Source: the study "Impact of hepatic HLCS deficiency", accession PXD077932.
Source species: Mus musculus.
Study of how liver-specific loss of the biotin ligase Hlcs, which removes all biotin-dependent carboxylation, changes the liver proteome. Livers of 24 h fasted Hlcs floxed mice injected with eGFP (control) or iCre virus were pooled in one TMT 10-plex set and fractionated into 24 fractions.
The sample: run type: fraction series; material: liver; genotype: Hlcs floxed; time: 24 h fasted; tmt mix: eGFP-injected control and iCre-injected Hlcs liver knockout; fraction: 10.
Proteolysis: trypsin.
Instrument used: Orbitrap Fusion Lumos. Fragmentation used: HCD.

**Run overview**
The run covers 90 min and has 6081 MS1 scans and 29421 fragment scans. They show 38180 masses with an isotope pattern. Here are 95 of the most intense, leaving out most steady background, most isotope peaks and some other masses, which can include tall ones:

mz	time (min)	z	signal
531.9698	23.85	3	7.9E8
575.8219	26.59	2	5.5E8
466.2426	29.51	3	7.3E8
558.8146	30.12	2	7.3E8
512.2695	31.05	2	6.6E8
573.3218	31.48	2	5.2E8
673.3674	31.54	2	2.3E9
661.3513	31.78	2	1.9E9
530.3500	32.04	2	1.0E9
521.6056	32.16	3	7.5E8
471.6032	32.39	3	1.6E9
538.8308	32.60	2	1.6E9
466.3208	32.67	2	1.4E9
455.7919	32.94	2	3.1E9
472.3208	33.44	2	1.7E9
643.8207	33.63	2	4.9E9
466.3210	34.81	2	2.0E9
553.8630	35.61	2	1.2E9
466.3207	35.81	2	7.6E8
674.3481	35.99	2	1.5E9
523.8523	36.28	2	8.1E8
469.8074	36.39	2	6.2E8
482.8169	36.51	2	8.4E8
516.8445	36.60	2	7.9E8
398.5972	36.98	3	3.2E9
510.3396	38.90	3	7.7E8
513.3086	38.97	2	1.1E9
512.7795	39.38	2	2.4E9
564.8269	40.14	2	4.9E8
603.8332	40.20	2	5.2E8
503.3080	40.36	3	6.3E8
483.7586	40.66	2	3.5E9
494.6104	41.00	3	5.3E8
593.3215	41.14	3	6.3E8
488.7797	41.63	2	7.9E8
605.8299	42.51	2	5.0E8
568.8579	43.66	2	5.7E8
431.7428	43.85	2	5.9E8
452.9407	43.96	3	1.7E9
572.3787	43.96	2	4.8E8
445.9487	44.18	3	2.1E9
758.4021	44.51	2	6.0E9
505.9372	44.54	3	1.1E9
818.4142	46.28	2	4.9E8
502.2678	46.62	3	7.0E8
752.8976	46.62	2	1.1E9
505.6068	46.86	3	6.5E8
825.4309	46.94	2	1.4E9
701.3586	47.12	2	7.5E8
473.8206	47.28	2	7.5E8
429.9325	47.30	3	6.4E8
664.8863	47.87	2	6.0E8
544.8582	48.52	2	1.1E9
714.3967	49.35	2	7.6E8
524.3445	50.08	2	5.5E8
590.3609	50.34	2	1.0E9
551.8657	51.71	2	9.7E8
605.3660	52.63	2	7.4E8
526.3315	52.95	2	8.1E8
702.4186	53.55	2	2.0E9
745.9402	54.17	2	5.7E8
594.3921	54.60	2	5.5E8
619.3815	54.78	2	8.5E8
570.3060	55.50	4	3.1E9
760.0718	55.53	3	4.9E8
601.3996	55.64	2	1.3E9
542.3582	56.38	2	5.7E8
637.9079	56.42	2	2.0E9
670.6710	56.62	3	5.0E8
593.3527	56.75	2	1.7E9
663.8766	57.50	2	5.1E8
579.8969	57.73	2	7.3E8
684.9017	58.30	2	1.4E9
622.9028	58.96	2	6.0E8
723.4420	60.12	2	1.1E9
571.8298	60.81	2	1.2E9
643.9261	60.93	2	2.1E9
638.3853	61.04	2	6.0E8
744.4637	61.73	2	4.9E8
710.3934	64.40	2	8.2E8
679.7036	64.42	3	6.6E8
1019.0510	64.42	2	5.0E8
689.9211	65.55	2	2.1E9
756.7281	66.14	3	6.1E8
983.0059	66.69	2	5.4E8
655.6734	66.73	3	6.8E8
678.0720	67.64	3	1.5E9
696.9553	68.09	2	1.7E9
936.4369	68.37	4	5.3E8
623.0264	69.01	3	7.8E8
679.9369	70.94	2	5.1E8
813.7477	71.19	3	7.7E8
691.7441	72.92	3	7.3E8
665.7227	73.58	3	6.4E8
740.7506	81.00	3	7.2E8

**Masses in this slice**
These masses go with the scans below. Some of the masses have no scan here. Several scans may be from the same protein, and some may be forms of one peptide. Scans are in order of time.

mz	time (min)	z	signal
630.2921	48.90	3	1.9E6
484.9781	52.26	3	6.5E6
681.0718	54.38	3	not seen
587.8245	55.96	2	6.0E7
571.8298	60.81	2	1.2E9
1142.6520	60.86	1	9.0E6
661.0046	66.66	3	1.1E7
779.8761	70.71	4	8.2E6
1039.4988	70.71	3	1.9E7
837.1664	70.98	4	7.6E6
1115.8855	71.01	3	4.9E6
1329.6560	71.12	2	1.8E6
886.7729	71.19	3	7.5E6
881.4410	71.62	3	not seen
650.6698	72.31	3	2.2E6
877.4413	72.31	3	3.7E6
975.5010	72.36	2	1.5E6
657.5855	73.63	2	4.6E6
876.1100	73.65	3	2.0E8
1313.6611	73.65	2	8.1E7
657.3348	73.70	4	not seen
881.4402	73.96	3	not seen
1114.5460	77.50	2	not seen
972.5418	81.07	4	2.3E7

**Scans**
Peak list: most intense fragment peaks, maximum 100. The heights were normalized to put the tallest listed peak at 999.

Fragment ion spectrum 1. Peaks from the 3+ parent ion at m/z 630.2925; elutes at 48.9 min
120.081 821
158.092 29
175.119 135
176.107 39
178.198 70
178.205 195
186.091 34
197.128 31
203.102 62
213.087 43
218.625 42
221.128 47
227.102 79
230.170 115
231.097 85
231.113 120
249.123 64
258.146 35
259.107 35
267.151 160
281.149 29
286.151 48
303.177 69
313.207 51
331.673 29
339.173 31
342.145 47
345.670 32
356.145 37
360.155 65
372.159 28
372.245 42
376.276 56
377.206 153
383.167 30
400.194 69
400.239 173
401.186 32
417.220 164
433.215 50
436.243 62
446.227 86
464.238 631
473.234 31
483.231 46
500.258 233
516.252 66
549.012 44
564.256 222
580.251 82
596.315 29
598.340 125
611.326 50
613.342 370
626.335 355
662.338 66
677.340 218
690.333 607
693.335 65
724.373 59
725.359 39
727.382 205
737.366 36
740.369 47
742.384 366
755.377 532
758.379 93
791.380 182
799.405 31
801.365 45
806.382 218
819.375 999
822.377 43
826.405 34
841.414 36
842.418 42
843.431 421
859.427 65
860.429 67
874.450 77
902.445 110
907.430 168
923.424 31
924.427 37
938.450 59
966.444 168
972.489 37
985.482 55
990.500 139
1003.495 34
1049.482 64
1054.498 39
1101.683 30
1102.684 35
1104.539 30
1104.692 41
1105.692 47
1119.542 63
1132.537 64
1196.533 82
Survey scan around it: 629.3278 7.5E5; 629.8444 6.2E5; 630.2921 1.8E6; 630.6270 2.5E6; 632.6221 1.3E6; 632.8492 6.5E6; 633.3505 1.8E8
Sequences that fit:
1) (tmt)-M(ox)SPEEFTEIM(diox)NQR (probable, 90%)
Peak annotations: y1 175.119 | y2 303.177 | y3 417.220 | y4 580.251 | y5 693.335 | y6 822.377 | y7 923.424 | b1 377.206 | b2 464.238 | b4 690.333 | b5 819.375 | b6 966.444 | b8 1196.533 | y1-NH3 158.092 | y2-NH3 286.151 | y3-NH3 400.194 | b2-CH4SO 400.239 | b2-H2O 446.227 | b4-CH4SO 626.335 | b5-CH4SO 755.377 | b5-H2O 801.365 | b6-CH4SO 902.445 | b7-CH4SO 1003.495 | b7-H2O 1049.482 | b8-CH4SO 1132.537 | a2 436.243 | a4 662.338 | a5 791.380 | a6 938.450 | PEE internal 356.145 | imm F 120.081 | cleaved tag 230.170

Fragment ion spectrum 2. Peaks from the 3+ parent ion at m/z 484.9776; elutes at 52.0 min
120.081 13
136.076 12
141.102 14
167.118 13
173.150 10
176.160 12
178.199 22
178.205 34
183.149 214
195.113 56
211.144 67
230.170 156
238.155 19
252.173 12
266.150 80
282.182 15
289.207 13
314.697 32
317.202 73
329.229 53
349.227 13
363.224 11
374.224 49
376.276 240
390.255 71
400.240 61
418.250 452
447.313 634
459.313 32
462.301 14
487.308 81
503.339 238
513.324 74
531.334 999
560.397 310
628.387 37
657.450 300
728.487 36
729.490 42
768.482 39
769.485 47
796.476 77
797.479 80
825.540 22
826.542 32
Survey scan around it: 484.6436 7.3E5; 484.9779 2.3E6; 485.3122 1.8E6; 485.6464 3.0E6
Sequences that fit:
1) (tmt)-STIPPAPLAK(tmt) (secure, 99%)
Peak annotations: y1 376.276 | y2 447.313 | y3 560.397 | y4 657.450 | y4²⁺ 329.229 | y5 728.487 | y6 825.540 | b1 317.202 | b2 418.250 | b3 531.334 | b4 628.387 | b6 796.476 | b2-H2O 400.240 | b3-H2O 513.324 | a1 289.207 | a2 390.255 | a3 503.339 | a6 768.482 | PP-CO internal 167.118 | IP-CO internal 183.149 | PP internal 195.113 | IP internal 211.144 | PPA internal 266.150 | APL internal 282.182 | cleaved tag 230.170

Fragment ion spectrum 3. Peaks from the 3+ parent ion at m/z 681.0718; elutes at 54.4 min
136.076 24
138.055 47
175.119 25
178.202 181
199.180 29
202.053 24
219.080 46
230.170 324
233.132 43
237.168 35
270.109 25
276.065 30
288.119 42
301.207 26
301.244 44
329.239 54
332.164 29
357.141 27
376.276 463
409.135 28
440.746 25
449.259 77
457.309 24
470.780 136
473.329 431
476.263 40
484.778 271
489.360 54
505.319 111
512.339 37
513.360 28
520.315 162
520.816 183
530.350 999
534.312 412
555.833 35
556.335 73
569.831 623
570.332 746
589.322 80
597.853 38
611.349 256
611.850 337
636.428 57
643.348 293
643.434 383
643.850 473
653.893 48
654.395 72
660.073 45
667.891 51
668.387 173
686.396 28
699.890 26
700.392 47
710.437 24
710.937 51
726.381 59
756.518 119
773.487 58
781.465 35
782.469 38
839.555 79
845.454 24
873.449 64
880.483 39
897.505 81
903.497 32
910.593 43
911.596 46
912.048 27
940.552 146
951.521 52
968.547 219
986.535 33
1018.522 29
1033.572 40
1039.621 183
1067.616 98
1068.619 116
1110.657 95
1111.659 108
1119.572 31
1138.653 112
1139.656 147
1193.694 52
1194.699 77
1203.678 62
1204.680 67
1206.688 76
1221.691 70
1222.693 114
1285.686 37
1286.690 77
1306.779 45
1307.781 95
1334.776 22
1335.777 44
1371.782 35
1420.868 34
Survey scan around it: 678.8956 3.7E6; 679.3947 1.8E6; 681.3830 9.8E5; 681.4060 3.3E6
Sequences that fit:
1) (tmt)-ARPTGGAGAVAM(ox)LIGPK(tmt) (secure, 99%)
Peak annotations: y1 376.276 | y2 473.329 | y2²⁺ 237.168 | y3 530.350 | y4 643.434 | y5 756.518 | b1 301.207 | b2 457.309 | b8 897.505 | b8²⁺ 449.259 | b9 968.547 | b9²⁺ 484.778 | b10 1067.616 | b10²⁺ 534.312 | b11 1138.653 | b11²⁺ 569.831 | b12 1285.686 | b12²⁺ 643.348 | b13²⁺ 699.890 | y3-H2O 512.339 | y6-CH4SO 839.555 | y7-CH4SO 910.593 | b8-NH3 880.483 | b8-NH3²⁺ 440.746 | b9-NH3 951.521 | b9-NH3²⁺ 476.263 | b12-CH4SO 1221.691 | b13-CH4SO 1334.776 | a9 940.552 | a10 1039.621 | a11 1110.657 | AM(ox) internal 219.080 | AM(ox)L internal 332.164 | cleaved tag 230.170 | b11²⁺ iso1 570.332 | y7-CH4SO iso1 911.596 | b10 iso1 1068.619 | a11 iso1 1111.659 | b11 iso1 1139.656

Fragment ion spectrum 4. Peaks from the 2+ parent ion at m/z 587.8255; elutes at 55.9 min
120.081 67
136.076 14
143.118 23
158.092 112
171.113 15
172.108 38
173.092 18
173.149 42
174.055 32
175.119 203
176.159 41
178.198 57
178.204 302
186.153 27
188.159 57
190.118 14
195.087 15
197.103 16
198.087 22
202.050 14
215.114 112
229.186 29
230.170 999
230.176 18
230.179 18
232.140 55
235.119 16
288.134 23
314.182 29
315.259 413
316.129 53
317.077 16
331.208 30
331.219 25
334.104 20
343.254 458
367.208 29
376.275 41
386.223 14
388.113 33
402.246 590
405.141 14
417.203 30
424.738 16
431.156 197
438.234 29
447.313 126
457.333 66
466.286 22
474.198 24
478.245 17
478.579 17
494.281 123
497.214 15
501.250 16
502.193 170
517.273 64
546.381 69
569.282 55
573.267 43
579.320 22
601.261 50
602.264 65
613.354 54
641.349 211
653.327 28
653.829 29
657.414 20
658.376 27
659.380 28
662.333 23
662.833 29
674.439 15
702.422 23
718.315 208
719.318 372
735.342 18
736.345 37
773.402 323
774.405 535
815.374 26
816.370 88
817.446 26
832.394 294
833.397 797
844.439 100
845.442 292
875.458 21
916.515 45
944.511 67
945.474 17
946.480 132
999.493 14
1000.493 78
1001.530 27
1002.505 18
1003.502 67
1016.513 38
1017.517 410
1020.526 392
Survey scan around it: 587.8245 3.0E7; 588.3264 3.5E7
Sequences that fit:
1) (tmt)-LPW(diox)DAVGR (probable, 90%)
Peak annotations: y1 175.119 | y2 232.140 | y3 331.208 | y4 402.246 | y5 517.273 | y6 735.342 | y7 832.394 | b1 343.254 | b3 658.376 | b4 773.402 | b5 844.439 | y1-NH3 158.092 | y2-NH3 215.114 | y3-NH3 314.182 | y6-NH3 718.315 | y7-NH3 815.374 | a1 315.259 | W(diox)DA internal 405.141 | PW(diox)D internal 431.156 | PW(diox)DA internal 502.193 | PW(diox)DAV internal 601.261 | cleaved tag 230.170

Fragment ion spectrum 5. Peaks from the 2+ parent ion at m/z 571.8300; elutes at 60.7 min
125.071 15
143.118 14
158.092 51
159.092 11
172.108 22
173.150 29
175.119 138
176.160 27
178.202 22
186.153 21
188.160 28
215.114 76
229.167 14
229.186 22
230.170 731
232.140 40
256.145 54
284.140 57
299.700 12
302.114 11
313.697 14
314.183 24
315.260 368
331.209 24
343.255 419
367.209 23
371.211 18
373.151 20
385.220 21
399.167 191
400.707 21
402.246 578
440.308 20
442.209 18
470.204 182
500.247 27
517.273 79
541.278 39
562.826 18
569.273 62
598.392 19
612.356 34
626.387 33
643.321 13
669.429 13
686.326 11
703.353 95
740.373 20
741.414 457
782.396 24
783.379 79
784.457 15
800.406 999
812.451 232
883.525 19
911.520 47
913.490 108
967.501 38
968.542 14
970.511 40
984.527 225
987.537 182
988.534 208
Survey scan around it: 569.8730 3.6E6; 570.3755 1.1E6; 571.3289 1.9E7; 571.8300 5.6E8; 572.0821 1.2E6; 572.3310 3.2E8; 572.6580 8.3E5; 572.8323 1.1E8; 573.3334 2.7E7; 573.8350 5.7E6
Against scan 4, the neutral mass is about 31.99 Da lighter. The peaks in common include scan 4's b1, y1, y2, y3, y4 and y5. Moved by the same mass: scan 4's b3 to 626.387, b4 to 741.414, b5 to 812.451, y6 to 703.353, y7 to 800.406.
Sequences that fit:
1) (tmt)-LPWDAVGR (secure, 99%)
Peak annotations: y1 175.119 | y2 232.140 | y3 331.209 | y4 402.246 | y5 517.273 | y6 703.353 | y7 800.406 | y7²⁺ 400.707 | b1 343.255 | b2 440.308 | b3 626.387 | b4 741.414 | b5 812.451 | b6 911.520 | b7 968.542 | y1-NH3 158.092 | y2-NH3 215.114 | y3-NH3 314.183 | y4-NH3 385.220 | y5-NH3 500.247 | y6-NH3 686.326 | y7-H2O 782.396 | y7-NH3 783.379 | a1 315.260 | a3 598.392 | a5 784.457 | a6 883.525 | p-H2O²⁺ 562.826 | PW-CO internal 256.145 | PW internal 284.140 | WD internal 302.114 | WDA internal 373.151 | PWD internal 399.167 | PWDA internal 470.204 | PWDAV internal 569.273 | imm W 159.092 | cleaved tag 230.170

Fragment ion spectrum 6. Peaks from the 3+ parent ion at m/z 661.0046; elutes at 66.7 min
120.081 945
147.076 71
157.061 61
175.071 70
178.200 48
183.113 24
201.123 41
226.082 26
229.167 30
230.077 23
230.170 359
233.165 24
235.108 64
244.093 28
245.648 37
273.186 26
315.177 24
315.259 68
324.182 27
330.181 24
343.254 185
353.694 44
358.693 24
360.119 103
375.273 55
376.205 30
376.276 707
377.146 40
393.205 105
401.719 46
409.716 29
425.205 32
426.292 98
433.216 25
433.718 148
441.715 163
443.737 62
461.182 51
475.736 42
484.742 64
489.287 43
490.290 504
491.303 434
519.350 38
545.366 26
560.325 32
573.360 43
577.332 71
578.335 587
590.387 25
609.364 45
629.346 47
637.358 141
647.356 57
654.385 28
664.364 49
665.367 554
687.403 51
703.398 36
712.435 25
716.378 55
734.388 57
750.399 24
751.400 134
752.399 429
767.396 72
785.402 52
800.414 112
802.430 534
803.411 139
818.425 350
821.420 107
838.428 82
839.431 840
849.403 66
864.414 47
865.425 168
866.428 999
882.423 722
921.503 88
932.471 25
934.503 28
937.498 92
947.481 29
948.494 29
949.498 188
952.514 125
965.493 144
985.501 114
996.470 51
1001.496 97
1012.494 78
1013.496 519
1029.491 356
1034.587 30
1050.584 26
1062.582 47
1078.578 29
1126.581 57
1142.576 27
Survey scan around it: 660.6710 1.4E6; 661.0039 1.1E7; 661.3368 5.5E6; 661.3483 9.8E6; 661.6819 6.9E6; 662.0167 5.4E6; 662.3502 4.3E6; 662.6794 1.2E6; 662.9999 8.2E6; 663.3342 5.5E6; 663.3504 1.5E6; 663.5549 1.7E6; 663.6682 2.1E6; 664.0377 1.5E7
Sequences that fit:
1) (tmt)-LM(diox)FNDFLSSSSDK(tmt) (probable, 90%)
Peak annotations: y1 376.276 | y2 491.303 | y3 578.335 | y4 665.367 | y5 752.399 | y6 839.431 | y7 952.514 | b1 343.254 | b4 767.396 | b5 882.423 | b6 1029.491 | b7 1142.576 | y3-H2O 560.325 | y4-H2O 647.356 | y4-H2O²⁺ 324.182 | y5-H2O 734.388 | y6-H2O 821.420 | y7-H2O 934.503 | b5-H2O 864.414 | a1 315.259 | a6 1001.496 | SS-CO internal 147.076 | SS-H2O internal 157.061 | SS internal 175.071 | LS-H2O internal 183.113 | LS internal 201.123 | ND internal 230.077 | FND internal 377.146 | imm F 120.081 | cleaved tag 230.170

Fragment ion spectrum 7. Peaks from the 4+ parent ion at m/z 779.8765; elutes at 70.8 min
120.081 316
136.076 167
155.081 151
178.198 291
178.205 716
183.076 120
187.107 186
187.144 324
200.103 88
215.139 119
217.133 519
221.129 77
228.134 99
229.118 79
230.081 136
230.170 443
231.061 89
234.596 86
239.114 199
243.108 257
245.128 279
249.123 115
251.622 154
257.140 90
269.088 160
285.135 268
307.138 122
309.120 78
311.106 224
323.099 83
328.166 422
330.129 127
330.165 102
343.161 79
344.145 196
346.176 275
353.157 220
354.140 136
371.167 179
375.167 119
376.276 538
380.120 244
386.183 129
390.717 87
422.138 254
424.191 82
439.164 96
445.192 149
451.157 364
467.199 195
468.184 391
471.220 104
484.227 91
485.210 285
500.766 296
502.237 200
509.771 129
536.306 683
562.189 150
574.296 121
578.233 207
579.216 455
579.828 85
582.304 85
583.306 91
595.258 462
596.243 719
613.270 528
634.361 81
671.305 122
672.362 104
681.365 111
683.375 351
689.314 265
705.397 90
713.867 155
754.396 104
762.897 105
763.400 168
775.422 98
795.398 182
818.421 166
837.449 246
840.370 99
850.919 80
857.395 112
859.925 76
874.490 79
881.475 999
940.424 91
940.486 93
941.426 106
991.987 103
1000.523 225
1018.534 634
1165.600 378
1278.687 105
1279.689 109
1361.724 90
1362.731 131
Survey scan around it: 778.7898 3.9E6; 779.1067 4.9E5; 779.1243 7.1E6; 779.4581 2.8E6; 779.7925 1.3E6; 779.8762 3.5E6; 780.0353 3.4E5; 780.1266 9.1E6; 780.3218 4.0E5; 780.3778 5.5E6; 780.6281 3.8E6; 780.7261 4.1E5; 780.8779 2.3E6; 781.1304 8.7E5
Sequences that fit:
1) QAGNNQPFTLDDVQYM(ox)IFHTPFC(cam)K(tmt) (secure, 99%)
Peak annotations: y1 376.276 | y2 536.306 | y3 683.375 | y4²⁺ 390.717 | y5 881.475 | y6 1018.534 | y6²⁺ 509.771 | y7 1165.600 | y7²⁺ 583.306 | y8 1278.687 | b2 200.103 | b4 371.167 | b5 485.210 | b6 613.270 | b8 857.395 | y4-NH3 763.400 | y6-H2O 1000.523 | y6-H2O²⁺ 500.766 | y7-H2O²⁺ 574.296 | y9-CH4SO 1361.724 | b2-NH3 183.076 | b3-H2O 239.114 | b4-H2O 353.157 | b4-NH3 354.140 | b5-H2O 467.199 | b5-NH3 468.184 | b6-H2O 595.258 | b6-NH3 596.243 | b8-NH3 840.370 | b9-H2O 940.424 | TL-CO internal 187.144 | TL internal 215.139 | PF-CO internal 217.133 | FT-CO internal 221.129 | VQ internal 228.134 | LD internal 229.118 | DD internal 231.061 | NQ internal 243.108 | PF internal 245.128 | FT internal 249.123 | FH-CO internal 257.140 | FH internal 285.135 | YM(ox) internal 311.106 | PFT-H2O internal 328.166 | DDV internal 330.129 | TLD internal 330.165 | DVQ internal 343.161 | LDD internal 344.145 | PFT internal 346.176 | FHT internal 386.183 | YM(ox)I internal 424.191 | QYM(ox) internal 439.164 | TLDD internal 445.192 | PFTLDD internal 689.314 | imm F 120.081 | imm Y 136.076 | cleaved tag 230.170 | b9-H2O iso1 941.426 | y8 iso1 1279.689 | y9-CH4SO iso1 1362.731

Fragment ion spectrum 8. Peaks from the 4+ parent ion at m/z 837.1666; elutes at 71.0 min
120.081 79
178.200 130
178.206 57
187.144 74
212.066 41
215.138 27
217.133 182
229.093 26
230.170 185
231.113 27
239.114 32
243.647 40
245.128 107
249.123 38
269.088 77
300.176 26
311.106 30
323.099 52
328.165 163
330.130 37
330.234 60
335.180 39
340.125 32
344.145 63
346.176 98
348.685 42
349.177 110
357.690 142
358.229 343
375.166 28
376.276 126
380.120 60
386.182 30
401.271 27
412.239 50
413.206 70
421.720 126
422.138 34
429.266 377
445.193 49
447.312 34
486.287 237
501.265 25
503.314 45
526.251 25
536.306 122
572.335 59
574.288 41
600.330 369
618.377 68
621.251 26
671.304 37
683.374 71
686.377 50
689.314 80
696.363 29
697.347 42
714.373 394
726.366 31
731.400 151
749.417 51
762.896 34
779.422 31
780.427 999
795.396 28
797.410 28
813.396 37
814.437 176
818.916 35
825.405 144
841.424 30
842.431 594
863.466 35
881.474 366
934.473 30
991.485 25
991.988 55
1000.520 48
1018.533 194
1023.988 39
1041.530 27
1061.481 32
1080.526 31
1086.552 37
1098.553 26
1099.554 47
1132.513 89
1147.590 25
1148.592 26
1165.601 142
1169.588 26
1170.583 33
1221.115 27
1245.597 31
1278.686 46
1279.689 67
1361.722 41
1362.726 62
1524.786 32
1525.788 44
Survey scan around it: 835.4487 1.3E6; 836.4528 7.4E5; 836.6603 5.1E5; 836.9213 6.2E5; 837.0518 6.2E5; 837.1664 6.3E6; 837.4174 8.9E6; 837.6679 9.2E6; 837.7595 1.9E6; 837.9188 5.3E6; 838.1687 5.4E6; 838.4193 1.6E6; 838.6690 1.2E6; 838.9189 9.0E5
Compared with scan 7, the neutral mass is about 229.16 Da heavier. Recurring here: scan 7's y1, y2, y3, y5, y6, y7 and y8. Moved by the same mass: that scan's b2 to 429.266, b4 to 600.330, b5 to 714.373, b6 to 842.431, b8 to 1086.552.
Sequences that fit:
1) (tmt)-QAGNNQPFTLDDVQYM(ox)IFHTPFC(cam)K(tmt) (secure, 99%)
Peak annotations: y1 376.276 | y2 536.306 | y3 683.374 | y4 780.427 | y5 881.474 | y6 1018.533 | y7 1165.601 | y8 1278.686 | b1 358.229 | b2 429.266 | b3 486.287 | b4 600.330 | b5 714.373 | b6 842.431 | b8 1086.552 | y5-H2O 863.466 | y6-H2O 1000.520 | y7-H2O 1147.590 | y9-CH4SO 1361.722 | y10-CH4SO 1524.786 | b2-NH3 412.239 | b5-H2O 696.363 | b5-NH3 697.347 | b6-NH3 825.405 | b9-H2O 1169.588 | b9-NH3 1170.583 | a1 330.234 | a2 401.271 | a4 572.335 | a5 686.377 | a6 814.437 | TL-CO internal 187.144 | TL internal 215.138 | PF-CO internal 217.133 | NN internal 229.093 | FT-H2O internal 231.113 | HT internal 239.114 | PF internal 245.128 | FT internal 249.123 | YM(ox) internal 311.106 | PFT-H2O internal 328.165 | DDV internal 330.130 | LDD internal 344.145 | PFT internal 346.176 | FHT internal 386.182 | TLDD internal 445.193 | PFTLD internal 574.288 | PFTLDD internal 689.314 | imm F 120.081 | cleaved tag 230.170 | y7-H2O iso1 1148.592 | y8 iso1 1279.689 | y9-CH4SO iso1 1362.726 | y10-CH4SO iso1 1525.788

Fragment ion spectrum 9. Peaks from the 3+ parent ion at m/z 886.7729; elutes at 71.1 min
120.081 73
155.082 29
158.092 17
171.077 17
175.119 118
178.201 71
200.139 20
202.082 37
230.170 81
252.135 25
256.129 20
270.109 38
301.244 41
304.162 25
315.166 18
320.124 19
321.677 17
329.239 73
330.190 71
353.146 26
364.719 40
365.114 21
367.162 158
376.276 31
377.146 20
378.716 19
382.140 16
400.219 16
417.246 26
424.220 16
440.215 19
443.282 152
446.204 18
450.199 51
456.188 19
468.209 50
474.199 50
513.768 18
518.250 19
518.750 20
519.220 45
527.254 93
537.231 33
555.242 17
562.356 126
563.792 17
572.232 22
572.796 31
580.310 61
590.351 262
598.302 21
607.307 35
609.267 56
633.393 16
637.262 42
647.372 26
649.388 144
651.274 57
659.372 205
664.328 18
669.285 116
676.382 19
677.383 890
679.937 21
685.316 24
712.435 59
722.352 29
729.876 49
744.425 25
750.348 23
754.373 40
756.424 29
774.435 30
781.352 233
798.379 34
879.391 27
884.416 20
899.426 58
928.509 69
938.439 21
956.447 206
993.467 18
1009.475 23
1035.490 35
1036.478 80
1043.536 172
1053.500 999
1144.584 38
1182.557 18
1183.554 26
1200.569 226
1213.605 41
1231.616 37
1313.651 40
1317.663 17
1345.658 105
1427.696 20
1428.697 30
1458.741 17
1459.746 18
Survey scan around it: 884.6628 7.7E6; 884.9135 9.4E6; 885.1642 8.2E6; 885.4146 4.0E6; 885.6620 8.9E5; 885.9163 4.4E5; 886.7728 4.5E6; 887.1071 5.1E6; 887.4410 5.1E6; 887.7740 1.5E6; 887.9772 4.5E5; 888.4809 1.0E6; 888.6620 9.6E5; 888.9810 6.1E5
Sequences that fit:
1) (tmt)-VNFSPPGDTSNLFPGTW(diox)YLER (probable, 90%)
Peak annotations: y1 175.119 | y2 304.162 | y3 417.246 | y4 580.310 | y5 798.379 | y6 899.426 | y7 956.447 | y8 1053.500 | y8²⁺ 527.254 | y9 1200.569 | y10 1313.651 | y11 1427.696 | b1 329.239 | b2 443.282 | b3 590.351 | b4 677.383 | b5 774.435 | b7 928.509 | b8 1043.536 | b9 1144.584 | b10 1231.616 | b11 1345.658 | b12 1458.741 | y1-NH3 158.092 | y3-NH3 400.219 | y5-NH3 781.352 | y7-H2O 938.439 | y8-H2O 1035.490 | y8-NH3 1036.478 | y8-H2O²⁺ 518.250 | y9-H2O 1182.557 | b4-H2O 659.372 | b5-H2O 756.424 | b10-H2O 1213.605 | a1 301.244 | a3 562.356 | a4 649.388 | a11 1317.663 | PG internal 155.082 | SN internal 202.082 | PPG internal 252.135 | PGT internal 256.129 | PGD internal 270.109 | SNL internal 315.166 | TW(diox) internal 320.124 | PPGD internal 367.162 | GTW(diox) internal 377.146 | W(diox)Y internal 382.140 | NFSP internal 446.204 | PPGDT internal 468.209 | PGTW(diox) internal 474.199 | PPGDTS internal 555.242 | PGDTSN internal 572.232 | PGTW(diox)Y internal 637.262 | PGTW(diox)YL internal 750.348 | imm F 120.081 | cleaved tag 230.170 | y8-H2O²⁺ iso1 518.750 | y11 iso1 1428.697 | b12 iso1 1459.746

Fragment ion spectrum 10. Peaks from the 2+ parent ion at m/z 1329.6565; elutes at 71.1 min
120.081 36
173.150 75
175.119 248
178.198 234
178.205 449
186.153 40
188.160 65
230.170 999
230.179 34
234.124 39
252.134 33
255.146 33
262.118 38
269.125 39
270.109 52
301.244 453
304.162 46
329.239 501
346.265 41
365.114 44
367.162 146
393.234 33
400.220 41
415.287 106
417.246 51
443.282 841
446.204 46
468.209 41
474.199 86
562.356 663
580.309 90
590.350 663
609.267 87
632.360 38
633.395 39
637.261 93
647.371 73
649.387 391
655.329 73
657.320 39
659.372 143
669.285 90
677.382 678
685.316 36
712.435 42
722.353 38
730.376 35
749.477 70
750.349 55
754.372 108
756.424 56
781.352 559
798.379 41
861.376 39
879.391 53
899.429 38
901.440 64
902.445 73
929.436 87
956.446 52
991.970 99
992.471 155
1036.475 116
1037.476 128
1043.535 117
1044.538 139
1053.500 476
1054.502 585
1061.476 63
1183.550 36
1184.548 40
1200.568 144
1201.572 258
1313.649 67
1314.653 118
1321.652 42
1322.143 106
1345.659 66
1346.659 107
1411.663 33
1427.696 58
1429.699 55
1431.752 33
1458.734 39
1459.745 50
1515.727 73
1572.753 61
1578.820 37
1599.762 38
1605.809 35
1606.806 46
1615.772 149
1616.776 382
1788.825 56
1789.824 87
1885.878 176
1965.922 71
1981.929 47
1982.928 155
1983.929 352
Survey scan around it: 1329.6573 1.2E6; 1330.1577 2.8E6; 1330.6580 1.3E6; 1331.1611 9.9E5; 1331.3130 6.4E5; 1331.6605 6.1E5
The same neutral mass as scan 9, in a different charge state and at about the same time. The peaks in common include that scan's y4, y5, y6, y7, y8, y9, y10 and y11.
Sequences that fit:
1) (tmt)-VNFSPPGDTSNLFPGTW(diox)YLER (probable, 90%)
Peak annotations: y1 175.119 | y2 304.162 | y3 417.246 | y4 580.309 | y5 798.379 | y6 899.429 | y7 956.446 | y8 1053.500 | y9 1200.568 | y10 1313.649 | y11 1427.696 | y13 1615.772 | y17 1981.929 | b1 329.239 | b2 443.282 | b3 590.350 | b4 677.382 | b8 1043.535 | b11 1345.659 | b12 1458.734 | b13 1605.809 | y3-NH3 400.220 | y5-NH3 781.352 | y8-NH3 1036.475 | y9-NH3 1183.550 | b4-H2O 659.372 | b5-H2O 756.424 | a1 301.244 | a2 415.287 | a3 562.356 | a4 649.387 | NF-CO internal 234.124 | PPG internal 252.134 | NF internal 262.118 | PGD internal 270.109 | PPGD internal 367.162 | NFSP internal 446.204 | PPGDT internal 468.209 | PGTW(diox) internal 474.199 | PGTW(diox)Y internal 637.261 | PGTW(diox)YL internal 750.349 | imm F 120.081 | cleaved tag 230.170 | y8-NH3 iso1 1037.476 | b8 iso1 1044.538 | y8 iso1 1054.502 | y9-NH3 iso1 1184.548 | b11 iso1 1346.659 | b12 iso1 1459.745 | b13 iso1 1606.806

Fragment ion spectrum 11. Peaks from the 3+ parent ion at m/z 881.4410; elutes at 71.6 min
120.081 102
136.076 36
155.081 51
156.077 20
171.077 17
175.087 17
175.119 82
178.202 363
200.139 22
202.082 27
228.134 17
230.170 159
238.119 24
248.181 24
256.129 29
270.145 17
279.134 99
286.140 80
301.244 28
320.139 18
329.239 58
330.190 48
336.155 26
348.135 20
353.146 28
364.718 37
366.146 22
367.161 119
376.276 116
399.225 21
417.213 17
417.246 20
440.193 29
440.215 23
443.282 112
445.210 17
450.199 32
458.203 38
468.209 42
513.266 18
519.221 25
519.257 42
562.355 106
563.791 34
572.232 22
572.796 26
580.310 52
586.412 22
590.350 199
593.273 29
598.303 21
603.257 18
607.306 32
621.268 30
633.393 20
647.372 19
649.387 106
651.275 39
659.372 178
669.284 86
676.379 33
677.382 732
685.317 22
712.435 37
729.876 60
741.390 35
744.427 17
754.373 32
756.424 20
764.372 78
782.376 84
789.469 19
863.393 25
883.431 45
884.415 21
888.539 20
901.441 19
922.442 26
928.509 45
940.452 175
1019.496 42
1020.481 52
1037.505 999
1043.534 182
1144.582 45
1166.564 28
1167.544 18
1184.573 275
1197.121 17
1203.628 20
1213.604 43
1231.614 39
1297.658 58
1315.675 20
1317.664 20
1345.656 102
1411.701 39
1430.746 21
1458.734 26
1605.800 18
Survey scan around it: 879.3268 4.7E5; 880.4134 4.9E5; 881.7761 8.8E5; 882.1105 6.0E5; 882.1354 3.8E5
Against scan 9, the neutral mass is about 16.00 Da lighter. The peaks in common include scan 9's b8, b9, b10, b11, b12, y1, y3 and y4. Shifted by that mass, divided by the ion's charge: scan 9's y5 to 782.376, y6 to 883.431, y7 to 940.452, y8 to 1037.505, y8²⁺ to 519.257.
Sequences that fit:
1) (tmt)-VNFSPPGDTSNLFPGTW(ox)YLER (probable, 90%)
Peak annotations: y1 175.119 | y3 417.246 | y4 580.310 | y5 782.376 | y6 883.431 | y7 940.452 | y8 1037.505 | y8²⁺ 519.257 | y9 1184.573 | y10 1297.658 | y11 1411.701 | b1 329.239 | b2 443.282 | b3 590.350 | b4 677.382 | b7 928.509 | b8 1043.534 | b9 1144.582 | b10 1231.614 | b11 1345.656 | b12 1458.734 | b13 1605.800 | y5-H2O 764.372 | y7-H2O 922.442 | y8-H2O 1019.496 | y8-NH3 1020.481 | y9-H2O 1166.564 | y9-NH3 1167.544 | b4-H2O 659.372 | b5-H2O 756.424 | b10-H2O 1213.604 | a1 301.244 | a3 562.355 | a4 649.387 | a10 1203.628 | a11 1317.664 | a12 1430.746 | PG internal 155.081 | NL-CO internal 200.139 | SN internal 202.082 | NL internal 228.134 | PGT-H2O internal 238.119 | PGT internal 256.129 | W(ox)Y internal 366.146 | PPGD internal 367.161 | PGTW(ox) internal 458.203 | PPGDT internal 468.209 | PGDTSN internal 572.232 | PGTW(ox)Y internal 621.268 | imm F 120.081 | imm Y 136.076 | cleaved tag 230.170

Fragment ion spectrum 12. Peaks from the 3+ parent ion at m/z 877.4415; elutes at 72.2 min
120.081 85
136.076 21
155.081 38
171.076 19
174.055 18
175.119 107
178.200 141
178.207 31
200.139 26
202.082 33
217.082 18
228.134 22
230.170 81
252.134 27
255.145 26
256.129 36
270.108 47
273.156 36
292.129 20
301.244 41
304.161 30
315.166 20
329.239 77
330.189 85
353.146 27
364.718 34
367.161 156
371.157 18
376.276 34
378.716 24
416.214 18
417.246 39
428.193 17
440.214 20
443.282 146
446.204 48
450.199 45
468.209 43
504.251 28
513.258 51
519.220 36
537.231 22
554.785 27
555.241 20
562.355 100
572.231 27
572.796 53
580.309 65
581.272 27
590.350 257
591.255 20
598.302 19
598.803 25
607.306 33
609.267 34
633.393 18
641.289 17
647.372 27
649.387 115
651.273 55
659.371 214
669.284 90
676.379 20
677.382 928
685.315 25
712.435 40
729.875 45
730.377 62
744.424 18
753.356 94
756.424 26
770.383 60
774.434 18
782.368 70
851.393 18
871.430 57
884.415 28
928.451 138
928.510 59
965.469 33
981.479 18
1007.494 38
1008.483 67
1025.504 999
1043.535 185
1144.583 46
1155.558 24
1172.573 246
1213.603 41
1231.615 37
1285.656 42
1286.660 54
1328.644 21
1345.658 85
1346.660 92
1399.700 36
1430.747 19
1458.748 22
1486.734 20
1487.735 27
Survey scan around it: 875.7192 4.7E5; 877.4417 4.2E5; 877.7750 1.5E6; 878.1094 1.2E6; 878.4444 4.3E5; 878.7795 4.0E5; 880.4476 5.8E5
Against scan 11, the neutral mass is about 12.00 Da lighter. Recurring here: that scan's b8, b9, b10, b11, b12, y1, y3 and y4. Shifted by that mass, divided by the ion's charge: that scan's y5 to 770.383, y6 to 871.430, y7 to 928.451, y8 to 1025.504, y8²⁺ to 513.258.
Sequences that fit:
1) (tmt)-VNFSPPGDTSNLFPGTW(kyn)YLER (probable, 90%)
Peak annotations: y1 175.119 | y2 304.161 | y3 417.246 | y4 580.309 | y5 770.383 | y6 871.430 | y7 928.451 | y8 1025.504 | y8²⁺ 513.258 | y9 1172.573 | y10 1285.656 | y11 1399.700 | y12 1486.734 | b1 329.239 | b2 443.282 | b3 590.350 | b4 677.382 | b5 774.434 | b7 928.510 | b8 1043.535 | b9 1144.583 | b10 1231.615 | b11 1345.658 | b12 1458.748 | y5-NH3 753.356 | y8-H2O 1007.494 | y8-NH3 1008.483 | y8-H2O²⁺ 504.251 | b4-H2O 659.371 | b5-H2O 756.424 | b10-H2O 1213.603 | a1 301.244 | a3 562.355 | a4 649.387 | a12 1430.747 | PG internal 155.081 | NL-CO internal 200.139 | SN internal 202.082 | DT internal 217.082 | NL internal 228.134 | PPG internal 252.134 | PGT internal 256.129 | PGD internal 270.108 | TW(kyn) internal 292.129 | SNL internal 315.166 | PPGD internal 367.161 | PGDT internal 371.157 | TSNL internal 416.214 | NFSP internal 446.204 | PPGDT internal 468.209 | PPGDTS internal 555.241 | PGDTSN internal 572.231 | PGTW(kyn)Y internal 609.267 | imm F 120.081 | imm Y 136.076 | cleaved tag 230.170 | y10 iso1 1286.660 | b11 iso1 1346.660 | y12 iso1 1487.735

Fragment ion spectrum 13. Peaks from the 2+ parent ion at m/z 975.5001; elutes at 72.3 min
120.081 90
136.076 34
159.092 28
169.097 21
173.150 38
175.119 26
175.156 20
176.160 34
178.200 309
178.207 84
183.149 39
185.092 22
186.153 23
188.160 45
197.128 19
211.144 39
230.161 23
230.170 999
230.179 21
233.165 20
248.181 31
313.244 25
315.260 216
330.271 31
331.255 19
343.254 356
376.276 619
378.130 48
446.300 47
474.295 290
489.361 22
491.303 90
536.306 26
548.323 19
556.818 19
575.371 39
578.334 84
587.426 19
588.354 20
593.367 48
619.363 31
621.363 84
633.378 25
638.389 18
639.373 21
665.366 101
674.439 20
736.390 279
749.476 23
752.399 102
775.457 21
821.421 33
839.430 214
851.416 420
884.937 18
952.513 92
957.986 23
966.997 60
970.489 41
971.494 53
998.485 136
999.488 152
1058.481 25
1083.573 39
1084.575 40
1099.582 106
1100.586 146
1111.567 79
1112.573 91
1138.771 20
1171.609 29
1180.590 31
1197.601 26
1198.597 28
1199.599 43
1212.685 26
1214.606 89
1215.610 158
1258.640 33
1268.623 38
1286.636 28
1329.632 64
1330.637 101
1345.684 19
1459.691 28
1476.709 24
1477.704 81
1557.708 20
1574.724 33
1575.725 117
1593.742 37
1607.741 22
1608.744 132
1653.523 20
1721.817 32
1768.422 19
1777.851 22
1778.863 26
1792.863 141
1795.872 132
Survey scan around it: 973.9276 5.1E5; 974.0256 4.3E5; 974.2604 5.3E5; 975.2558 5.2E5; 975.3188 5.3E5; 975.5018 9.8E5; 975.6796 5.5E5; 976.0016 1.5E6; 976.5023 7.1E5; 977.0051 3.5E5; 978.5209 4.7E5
Against scan 6, the neutral mass is about 31.01 Da lighter. The peaks in common include scan 6's b1, y1, y2, y3, y4, y5, y6 and y7. Shifted by that mass: that scan's b4 to 736.390, b5 to 851.416, b6 to 998.485, b7 to 1111.567.
Sequences that fit:
1) (tmt)-LMFN(deam)DFLSSSSDK(tmt) (secure, 99%)
Peak annotations: y1 376.276 | y2 491.303 | y3 578.334 | y4 665.366 | y5 752.399 | y6 839.430 | y7 952.513 | y8 1099.582 | y9 1214.606 | y10 1329.632 | y11 1476.709 | y12 1607.741 | b1 343.254 | b2 474.295 | b3 621.363 | b4 736.390 | b5 851.416 | b6 998.485 | b7 1111.567 | b8 1198.597 | b11 1459.691 | b12 1574.724 | y6-H2O 821.421 | b8-H2O 1180.590 | b12-NH3 1557.708 | a1 315.260 | a2 446.300 | a3 593.367 | a6 970.489 | a7 1083.573 | FN(deam)D internal 378.130 | imm F 120.081 | cleaved tag 230.170 | b6 iso1 999.488 | a7 iso1 1084.575 | b7 iso1 1112.573 | y10 iso1 1330.637

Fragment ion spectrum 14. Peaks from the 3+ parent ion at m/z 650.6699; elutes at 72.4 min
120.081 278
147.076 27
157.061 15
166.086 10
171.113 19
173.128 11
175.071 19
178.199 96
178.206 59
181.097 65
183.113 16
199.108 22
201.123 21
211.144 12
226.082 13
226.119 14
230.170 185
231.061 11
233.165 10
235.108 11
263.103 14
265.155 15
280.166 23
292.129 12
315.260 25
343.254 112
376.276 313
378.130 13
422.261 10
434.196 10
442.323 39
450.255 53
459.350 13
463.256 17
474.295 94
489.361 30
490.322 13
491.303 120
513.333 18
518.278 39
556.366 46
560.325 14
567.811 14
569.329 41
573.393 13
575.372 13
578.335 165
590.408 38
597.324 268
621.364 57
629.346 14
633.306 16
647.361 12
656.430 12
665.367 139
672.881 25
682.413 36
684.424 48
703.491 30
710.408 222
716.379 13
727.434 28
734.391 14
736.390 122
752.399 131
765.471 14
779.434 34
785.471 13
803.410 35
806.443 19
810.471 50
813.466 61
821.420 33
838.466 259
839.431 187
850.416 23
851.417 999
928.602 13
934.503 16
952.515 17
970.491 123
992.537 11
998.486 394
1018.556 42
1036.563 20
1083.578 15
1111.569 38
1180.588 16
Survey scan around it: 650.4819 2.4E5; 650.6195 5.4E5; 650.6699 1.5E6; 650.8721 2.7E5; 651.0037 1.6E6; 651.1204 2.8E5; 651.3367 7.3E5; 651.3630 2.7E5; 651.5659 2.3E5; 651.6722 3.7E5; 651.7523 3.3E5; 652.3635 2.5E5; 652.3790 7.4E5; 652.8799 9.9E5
Same neutral mass as scan 13, in a different charge state and at about the same time. Shared peaks include that scan's b7, y1, y2, y3, y4, y5, y6 and y7.
Sequences that fit:
1) (tmt)-LMFN(deam)DFLSSSSDK(tmt) (secure, 99%)
Peak annotations: y1 376.276 | y2 491.303 | y3 578.335 | y4 665.367 | y5 752.399 | y6 839.431 | y7 952.515 | b1 343.254 | b2 474.295 | b3 621.364 | b4 736.390 | b5 851.417 | b6 998.486 | b7 1111.569 | y3-H2O 560.325 | y4-H2O 647.361 | y5-H2O 734.391 | y6-H2O 821.420 | y7-H2O 934.503 | b8-H2O 1180.588 | a1 315.260 | a6 970.491 | a7 1083.578 | SS-CO internal 147.076 | SS-H2O internal 157.061 | LS-CO internal 173.128 | SS internal 175.071 | LS-H2O internal 183.113 | LS internal 201.123 | N(deam)D internal 231.061 | FN(deam)-CO internal 235.108 | FN(deam) internal 263.103 | FN(deam)D internal 378.130 | imm F 120.081 | cleaved tag 230.170

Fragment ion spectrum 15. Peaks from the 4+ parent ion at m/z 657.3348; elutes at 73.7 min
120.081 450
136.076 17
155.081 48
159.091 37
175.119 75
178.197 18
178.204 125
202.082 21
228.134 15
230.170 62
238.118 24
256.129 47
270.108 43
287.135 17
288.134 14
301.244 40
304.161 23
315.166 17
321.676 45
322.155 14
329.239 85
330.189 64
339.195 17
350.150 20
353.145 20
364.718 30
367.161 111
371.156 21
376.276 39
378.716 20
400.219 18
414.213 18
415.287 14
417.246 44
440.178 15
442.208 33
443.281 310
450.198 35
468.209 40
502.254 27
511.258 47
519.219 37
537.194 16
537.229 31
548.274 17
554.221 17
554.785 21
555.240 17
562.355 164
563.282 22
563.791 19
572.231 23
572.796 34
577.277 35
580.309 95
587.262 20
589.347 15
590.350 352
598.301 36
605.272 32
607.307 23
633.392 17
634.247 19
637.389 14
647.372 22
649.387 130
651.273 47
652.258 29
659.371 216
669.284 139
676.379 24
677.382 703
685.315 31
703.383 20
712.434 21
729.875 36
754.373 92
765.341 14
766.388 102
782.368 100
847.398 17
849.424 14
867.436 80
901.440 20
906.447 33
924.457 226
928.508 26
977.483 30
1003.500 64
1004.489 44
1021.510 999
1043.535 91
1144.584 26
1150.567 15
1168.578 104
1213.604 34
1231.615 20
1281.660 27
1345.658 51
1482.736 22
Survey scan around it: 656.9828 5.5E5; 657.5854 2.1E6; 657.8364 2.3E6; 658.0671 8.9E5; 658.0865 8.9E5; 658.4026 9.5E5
Compared with scan 12, this peptide measures about 3.99 Da lighter. Shared peaks include that scan's b8, b9, b10, b11, y1, y2, y3 and y4. Shifted by that mass, divided by the ion's charge: that scan's y5 to 766.388, y6 to 867.436, y7 to 924.457, y8 to 1021.510, y8²⁺ to 511.258.
Sequences that fit:
1) (tmt)-VNFSPPGDTSNLFPGTWYLER (secure, 99%)
Peak annotations: y1 175.119 | y2 304.161 | y3 417.246 | y4 580.309 | y5 766.388 | y6 867.436 | y7 924.457 | y8 1021.510 | y8²⁺ 511.258 | y9 1168.578 | y10 1281.660 | y12 1482.736 | b1 329.239 | b2 443.281 | b3 590.350 | b4 677.382 | b7 928.508 | b8 1043.535 | b9 1144.584 | b10 1231.615 | b11 1345.658 | y2-NH3 287.135 | y3-NH3 400.219 | y4-NH3 563.282 | y6-H2O 849.424 | y7-H2O 906.447 | y8-H2O 1003.500 | y8-NH3 1004.489 | y8-H2O²⁺ 502.254 | y9-H2O 1150.567 | b4-H2O 659.371 | b10-H2O 1213.604 | a1 301.244 | a2 415.287 | a3 562.355 | a4 649.387 | PG internal 155.081 | SN internal 202.082 | NL internal 228.134 | PGT-H2O internal 238.118 | PGT internal 256.129 | PGD internal 270.108 | TW internal 288.134 | SNL internal 315.166 | WY-CO internal 322.155 | WY internal 350.150 | PPGD internal 367.161 | PGDT internal 371.156 | PGTW internal 442.208 | PPGDT internal 468.209 | PPGDTS internal 555.240 | PGDTSN internal 572.231 | PGTWY internal 605.272 | imm F 120.081 | imm Y 136.076 | imm W 159.091 | cleaved tag 230.170

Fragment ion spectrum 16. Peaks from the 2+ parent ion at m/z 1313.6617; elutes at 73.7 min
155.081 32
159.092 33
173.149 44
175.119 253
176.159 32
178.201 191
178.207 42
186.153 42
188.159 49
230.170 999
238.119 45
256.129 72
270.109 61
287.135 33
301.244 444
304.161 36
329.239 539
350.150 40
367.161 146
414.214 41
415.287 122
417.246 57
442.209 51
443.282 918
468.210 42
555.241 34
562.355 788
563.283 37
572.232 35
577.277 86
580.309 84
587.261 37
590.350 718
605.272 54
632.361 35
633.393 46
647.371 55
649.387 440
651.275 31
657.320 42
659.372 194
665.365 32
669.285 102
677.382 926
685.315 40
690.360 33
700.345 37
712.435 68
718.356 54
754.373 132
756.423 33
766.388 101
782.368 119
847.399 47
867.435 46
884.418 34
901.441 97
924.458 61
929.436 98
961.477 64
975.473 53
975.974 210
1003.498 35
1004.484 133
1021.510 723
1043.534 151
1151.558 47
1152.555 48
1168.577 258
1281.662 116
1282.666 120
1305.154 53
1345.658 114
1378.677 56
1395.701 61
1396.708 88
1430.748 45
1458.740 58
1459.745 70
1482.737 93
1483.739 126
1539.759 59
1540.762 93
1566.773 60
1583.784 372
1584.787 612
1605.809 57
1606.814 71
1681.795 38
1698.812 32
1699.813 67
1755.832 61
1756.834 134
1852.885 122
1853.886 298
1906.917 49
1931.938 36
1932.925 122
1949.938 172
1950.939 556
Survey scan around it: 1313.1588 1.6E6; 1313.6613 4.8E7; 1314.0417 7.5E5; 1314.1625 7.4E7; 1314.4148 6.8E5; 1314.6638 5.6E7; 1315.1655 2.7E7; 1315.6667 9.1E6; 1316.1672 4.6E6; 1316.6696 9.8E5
The same neutral mass as scan 15, at another charge and at about the same time. Recurring here: scan 15's y4, y5, y6, y7, y8, y9, y10 and y12.
Sequences that fit:
1) (tmt)-VNFSPPGDTSNLFPGTWYLER (secure, 99%)
Peak annotations: y1 175.119 | y2 304.161 | y3 417.246 | y4 580.309 | y5 766.388 | y6 867.435 | y7 924.458 | y8 1021.510 | y9 1168.577 | y10 1281.662 | y11 1395.701 | y12 1482.737 | y13 1583.784 | y14 1698.812 | y15 1755.832 | y16 1852.885 | y17 1949.938 | y17²⁺ 975.473 | b1 329.239 | b2 443.282 | b3 590.350 | b4 677.382 | b8 1043.534 | b11 1345.658 | b12 1458.740 | b13 1605.809 | y2-NH3 287.135 | y4-NH3 563.283 | y8-H2O 1003.498 | y8-NH3 1004.484 | y9-NH3 1151.558 | y11-NH3 1378.677 | y14-NH3 1681.795 | y17-H2O 1931.938 | y17-NH3 1932.925 | b4-H2O 659.372 | b5-H2O 756.423 | a1 301.244 | a2 415.287 | a3 562.355 | a4 649.387 | a12 1430.748 | p-NH3²⁺ 1305.154 | PG internal 155.081 | PGT-H2O internal 238.119 | PGT internal 256.129 | PGD internal 270.109 | WY internal 350.150 | PPGD internal 367.161 | PGTW internal 442.209 | PPGDT internal 468.210 | PPGDTS internal 555.241 | PGDTSN internal 572.232 | PGTWY internal 605.272 | PGTWYL internal 718.356 | imm W 159.092 | cleaved tag 230.170 | y9-NH3 iso1 1152.555 | y10 iso1 1282.666 | y11 iso1 1396.708 | b12 iso1 1459.745 | y12 iso1 1483.739 | y13 iso1 1584.787 | b13 iso1 1606.814

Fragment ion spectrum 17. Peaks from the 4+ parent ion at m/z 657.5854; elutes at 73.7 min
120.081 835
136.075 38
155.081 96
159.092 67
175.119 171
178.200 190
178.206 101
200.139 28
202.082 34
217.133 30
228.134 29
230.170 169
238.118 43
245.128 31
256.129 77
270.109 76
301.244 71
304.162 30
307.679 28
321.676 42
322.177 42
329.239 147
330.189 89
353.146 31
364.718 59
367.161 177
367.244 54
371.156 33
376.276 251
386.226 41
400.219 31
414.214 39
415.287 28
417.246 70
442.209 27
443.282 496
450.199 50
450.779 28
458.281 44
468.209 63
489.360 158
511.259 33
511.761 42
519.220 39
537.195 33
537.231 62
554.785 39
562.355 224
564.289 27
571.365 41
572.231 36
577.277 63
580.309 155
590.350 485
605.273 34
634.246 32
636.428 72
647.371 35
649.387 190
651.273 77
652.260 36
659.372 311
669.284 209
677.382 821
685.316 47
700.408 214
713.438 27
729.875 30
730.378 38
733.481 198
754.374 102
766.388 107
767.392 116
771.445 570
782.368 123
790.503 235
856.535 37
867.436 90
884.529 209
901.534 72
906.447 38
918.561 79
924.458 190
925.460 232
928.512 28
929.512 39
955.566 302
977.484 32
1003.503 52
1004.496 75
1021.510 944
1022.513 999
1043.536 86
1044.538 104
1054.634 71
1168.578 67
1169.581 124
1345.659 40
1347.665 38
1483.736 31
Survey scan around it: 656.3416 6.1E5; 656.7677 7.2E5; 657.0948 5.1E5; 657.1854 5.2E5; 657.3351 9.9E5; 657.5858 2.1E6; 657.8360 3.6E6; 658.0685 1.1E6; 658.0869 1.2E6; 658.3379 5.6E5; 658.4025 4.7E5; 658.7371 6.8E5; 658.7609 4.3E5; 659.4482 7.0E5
Sequences that fit:
1) (tmt)-VNFSPPGDTSNLFPGTWYLER picked at isotope +1 (secure, 99%)
Peak annotations: y1 175.119 | y2 304.162 | y3 417.246 | y4 580.309 | y5 766.388 | y6 867.436 | y7 924.458 | y8 1021.510 | y8²⁺ 511.259 | y9 1168.578 | b1 329.239 | b2 443.282 | b3 590.350 | b4 677.382 | b7 928.512 | b8 1043.536 | b11 1345.659 | y3-NH3 400.219 | y7-H2O 906.447 | y8-H2O 1003.503 | b4-H2O 659.372 | a1 301.244 | a2 415.287 | a3 562.355 | a4 649.387 | PG internal 155.081 | NL-CO internal 200.139 | SN internal 202.082 | FP-CO internal 217.133 | NL internal 228.134 | PGT-H2O internal 238.118 | FP internal 245.128 | PGT internal 256.129 | PGD internal 270.109 | PPGD internal 367.161 | PGDT internal 371.156 | PGTW internal 442.209 | PPGDT internal 468.209 | PGDTSN internal 572.231 | PGTWY internal 605.273 | imm F 120.081 | imm Y 136.075 | imm W 159.092 | cleaved tag 230.170 | y8²⁺ iso1 511.761 | y5 iso1 767.392 | y7 iso1 925.460 | b7 iso1 929.512 | y8 iso1 1022.513 | b8 iso1 1044.538 | y9 iso1 1169.581

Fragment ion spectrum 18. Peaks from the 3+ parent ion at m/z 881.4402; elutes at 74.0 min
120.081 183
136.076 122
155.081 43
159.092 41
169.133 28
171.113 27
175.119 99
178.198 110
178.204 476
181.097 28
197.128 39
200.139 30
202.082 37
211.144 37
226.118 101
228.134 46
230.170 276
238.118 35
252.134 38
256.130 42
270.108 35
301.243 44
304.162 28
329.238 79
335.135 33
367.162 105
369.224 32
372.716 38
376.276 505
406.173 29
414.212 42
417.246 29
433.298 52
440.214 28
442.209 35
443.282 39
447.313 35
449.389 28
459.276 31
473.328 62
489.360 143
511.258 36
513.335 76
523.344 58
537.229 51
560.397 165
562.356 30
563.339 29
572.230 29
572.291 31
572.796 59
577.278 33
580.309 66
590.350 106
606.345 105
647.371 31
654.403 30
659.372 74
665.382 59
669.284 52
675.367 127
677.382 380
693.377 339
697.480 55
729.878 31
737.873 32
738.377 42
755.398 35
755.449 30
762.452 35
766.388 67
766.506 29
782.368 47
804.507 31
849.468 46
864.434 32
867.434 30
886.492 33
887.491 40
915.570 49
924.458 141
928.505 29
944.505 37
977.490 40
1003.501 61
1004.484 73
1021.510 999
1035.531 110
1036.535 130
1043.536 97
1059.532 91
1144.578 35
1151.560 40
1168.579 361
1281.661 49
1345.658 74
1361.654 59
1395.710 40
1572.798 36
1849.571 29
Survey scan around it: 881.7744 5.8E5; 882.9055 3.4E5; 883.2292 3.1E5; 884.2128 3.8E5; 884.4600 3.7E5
The same precursor as scan 11, but 2 min later. A modification may sit on another residue here, which would move the fragments between the two sites. Recurring here: scan 11's b1, b2, b3, b4, y1, y3 and y4.
Sequences that fit:
1) (tmt)-VNFSPP(ox)GDTSNLFPGTWYLER (favoured, 70%)
Peak annotations: y1 175.119 | y2 304.162 | y3 417.246 | y4 580.309 | y5 766.388 | y6 867.434 | y7 924.458 | y8 1021.510 | y8²⁺ 511.258 | y9 1168.579 | y10 1281.661 | y11 1395.710 | b1 329.238 | b2 443.282 | b3 590.350 | b4 677.382 | b6 887.491 | b7 944.505 | b8 1059.532 | b11 1361.654 | y8-H2O 1003.501 | y8-NH3 1004.484 | y9-NH3 1151.560 | b4-H2O 659.372 | a1 301.243 | a3 562.356 | PG internal 155.081 | NL-CO internal 200.139 | SN internal 202.082 | NL internal 228.134 | PGT-H2O internal 238.118 | PGT internal 256.130 | PGTW internal 442.209 | imm F 120.081 | imm Y 136.076 | imm W 159.092 | cleaved tag 230.170

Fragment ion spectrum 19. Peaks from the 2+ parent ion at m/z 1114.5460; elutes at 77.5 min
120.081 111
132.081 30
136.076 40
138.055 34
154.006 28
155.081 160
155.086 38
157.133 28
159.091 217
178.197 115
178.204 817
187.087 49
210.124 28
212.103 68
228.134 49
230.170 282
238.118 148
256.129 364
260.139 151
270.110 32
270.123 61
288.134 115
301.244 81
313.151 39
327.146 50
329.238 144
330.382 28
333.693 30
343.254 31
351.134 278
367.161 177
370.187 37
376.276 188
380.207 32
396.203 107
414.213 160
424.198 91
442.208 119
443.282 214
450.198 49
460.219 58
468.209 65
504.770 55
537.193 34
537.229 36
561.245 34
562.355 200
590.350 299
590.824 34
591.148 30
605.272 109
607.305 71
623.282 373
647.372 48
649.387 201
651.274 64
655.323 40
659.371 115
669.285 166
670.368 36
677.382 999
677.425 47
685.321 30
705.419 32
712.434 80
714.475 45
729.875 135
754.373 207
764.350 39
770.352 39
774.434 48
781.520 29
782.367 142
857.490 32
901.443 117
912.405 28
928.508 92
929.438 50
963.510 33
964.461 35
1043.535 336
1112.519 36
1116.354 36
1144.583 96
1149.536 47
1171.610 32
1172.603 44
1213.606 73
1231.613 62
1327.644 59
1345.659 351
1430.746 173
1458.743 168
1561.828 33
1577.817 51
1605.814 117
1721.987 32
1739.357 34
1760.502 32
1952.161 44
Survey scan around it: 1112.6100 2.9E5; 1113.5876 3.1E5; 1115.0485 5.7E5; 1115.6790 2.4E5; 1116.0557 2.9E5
Compared with scan 16, this peptide measures about 398.23 Da lighter. Recurring here: scan 16's b1, b2, b3, b4, b8, b11, b12 and b13. Shifted by that mass: that scan's y8 to 623.282 (y5 here), y9 to 770.352 (y6 here).
Sequences that fit:
1) (tmt)-VNFSPPGDTSNLFPGTWY (secure, 99%)
Peak annotations: y5 623.282 | y6 770.352 | b1 329.238 | b2 443.282 | b3 590.350 | b4 677.382 | b5 774.434 | b7 928.508 | b8 1043.535 | b9 1144.583 | b10 1231.613 | b11 1345.659 | b12 1458.743 | b13 1605.814 | y5-H2O 605.272 | b4-H2O 659.371 | b10-H2O 1213.606 | b11-H2O 1327.644 | a1 301.244 | a3 562.355 | a4 649.387 | a12 1430.746 | a13 1577.817 | PGT-H2O internal 238.118 | PGT internal 256.129 | PGD internal 270.110 | PPGD internal 367.161 | PGTW internal 442.208 | PPGDT internal 468.209 | imm F 120.081 | imm Y 136.076 | imm W 159.091 | cleaved tag 230.170

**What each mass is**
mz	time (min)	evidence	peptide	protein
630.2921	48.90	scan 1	(tmt)-M(ox)SPEEFTEIM(diox)NQR	Hmgcs2
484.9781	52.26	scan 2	(tmt)-STIPPAPLAK(tmt)	Hmgcs2
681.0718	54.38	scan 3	(tmt)-ARPTGGAGAVAM(ox)LIGPK(tmt)	Hmgcs2
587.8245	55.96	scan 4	(tmt)-LPW(diox)DAVGR	Hmgcs2
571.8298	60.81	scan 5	(tmt)-LPWDAVGR	Hmgcs2
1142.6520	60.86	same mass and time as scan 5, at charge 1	(tmt)-LPWDAVGR	Hmgcs2
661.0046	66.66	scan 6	(tmt)-LM(diox)FNDFLSSSSDK(tmt)	Hmgcs2
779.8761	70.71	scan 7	QAGNNQPFTLDDVQYM(ox)IFHTPFC(cam)K(tmt)	Hmgcs2
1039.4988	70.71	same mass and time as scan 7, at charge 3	QAGNNQPFTLDDVQYM(ox)IFHTPFC(cam)K(tmt)	Hmgcs2
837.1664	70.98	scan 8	(tmt)-QAGNNQPFTLDDVQYM(ox)IFHTPFC(cam)K(tmt)	Hmgcs2
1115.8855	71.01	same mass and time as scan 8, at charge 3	(tmt)-QAGNNQPFTLDDVQYM(ox)IFHTPFC(cam)K(tmt)	Hmgcs2
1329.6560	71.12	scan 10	(tmt)-VNFSPPGDTSNLFPGTW(diox)YLER	Hmgcs2
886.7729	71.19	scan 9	(tmt)-VNFSPPGDTSNLFPGTW(diox)YLER	Hmgcs2
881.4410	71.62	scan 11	(tmt)-VNFSPPGDTSNLFPGTW(ox)YLER	Hmgcs2
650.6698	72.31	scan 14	(tmt)-LMFN(deam)DFLSSSSDK(tmt)	Hmgcs2
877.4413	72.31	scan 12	(tmt)-VNFSPPGDTSNLFPGTW(kyn)YLER	Hmgcs2
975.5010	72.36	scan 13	(tmt)-LMFN(deam)DFLSSSSDK(tmt)	Hmgcs2
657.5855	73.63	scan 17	(tmt)-VNFSPPGDTSNLFPGTWYLER picked at isotope +1	Hmgcs2
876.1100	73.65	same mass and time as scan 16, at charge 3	(tmt)-VNFSPPGDTSNLFPGTWYLER	Hmgcs2
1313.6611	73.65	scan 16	(tmt)-VNFSPPGDTSNLFPGTWYLER	Hmgcs2
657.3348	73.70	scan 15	(tmt)-VNFSPPGDTSNLFPGTWYLER	Hmgcs2
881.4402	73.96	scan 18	(tmt)-VNFSPP(ox)GDTSNLFPGTWYLER (uncertain)	Hmgcs2, if the peptide is right
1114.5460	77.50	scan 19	(tmt)-VNFSPPGDTSNLFPGTWY	Hmgcs2
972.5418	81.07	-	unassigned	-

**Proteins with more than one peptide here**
- Scans 1, 2, 3, 4, 5, 6, 7, 8, 9, 10, 11, 12, 13, 14, 15, 16, 17 and 19: 8 peptides of Hydroxymethylglutaryl-CoA synthase, mitochondrial (Hmgcs2, P54869). These scans cover residues 37-46, 119-126, 205-221, 283-306, 315-327, 455-467 and 474-494 of its 508 residues. Scan 18 may belong here too.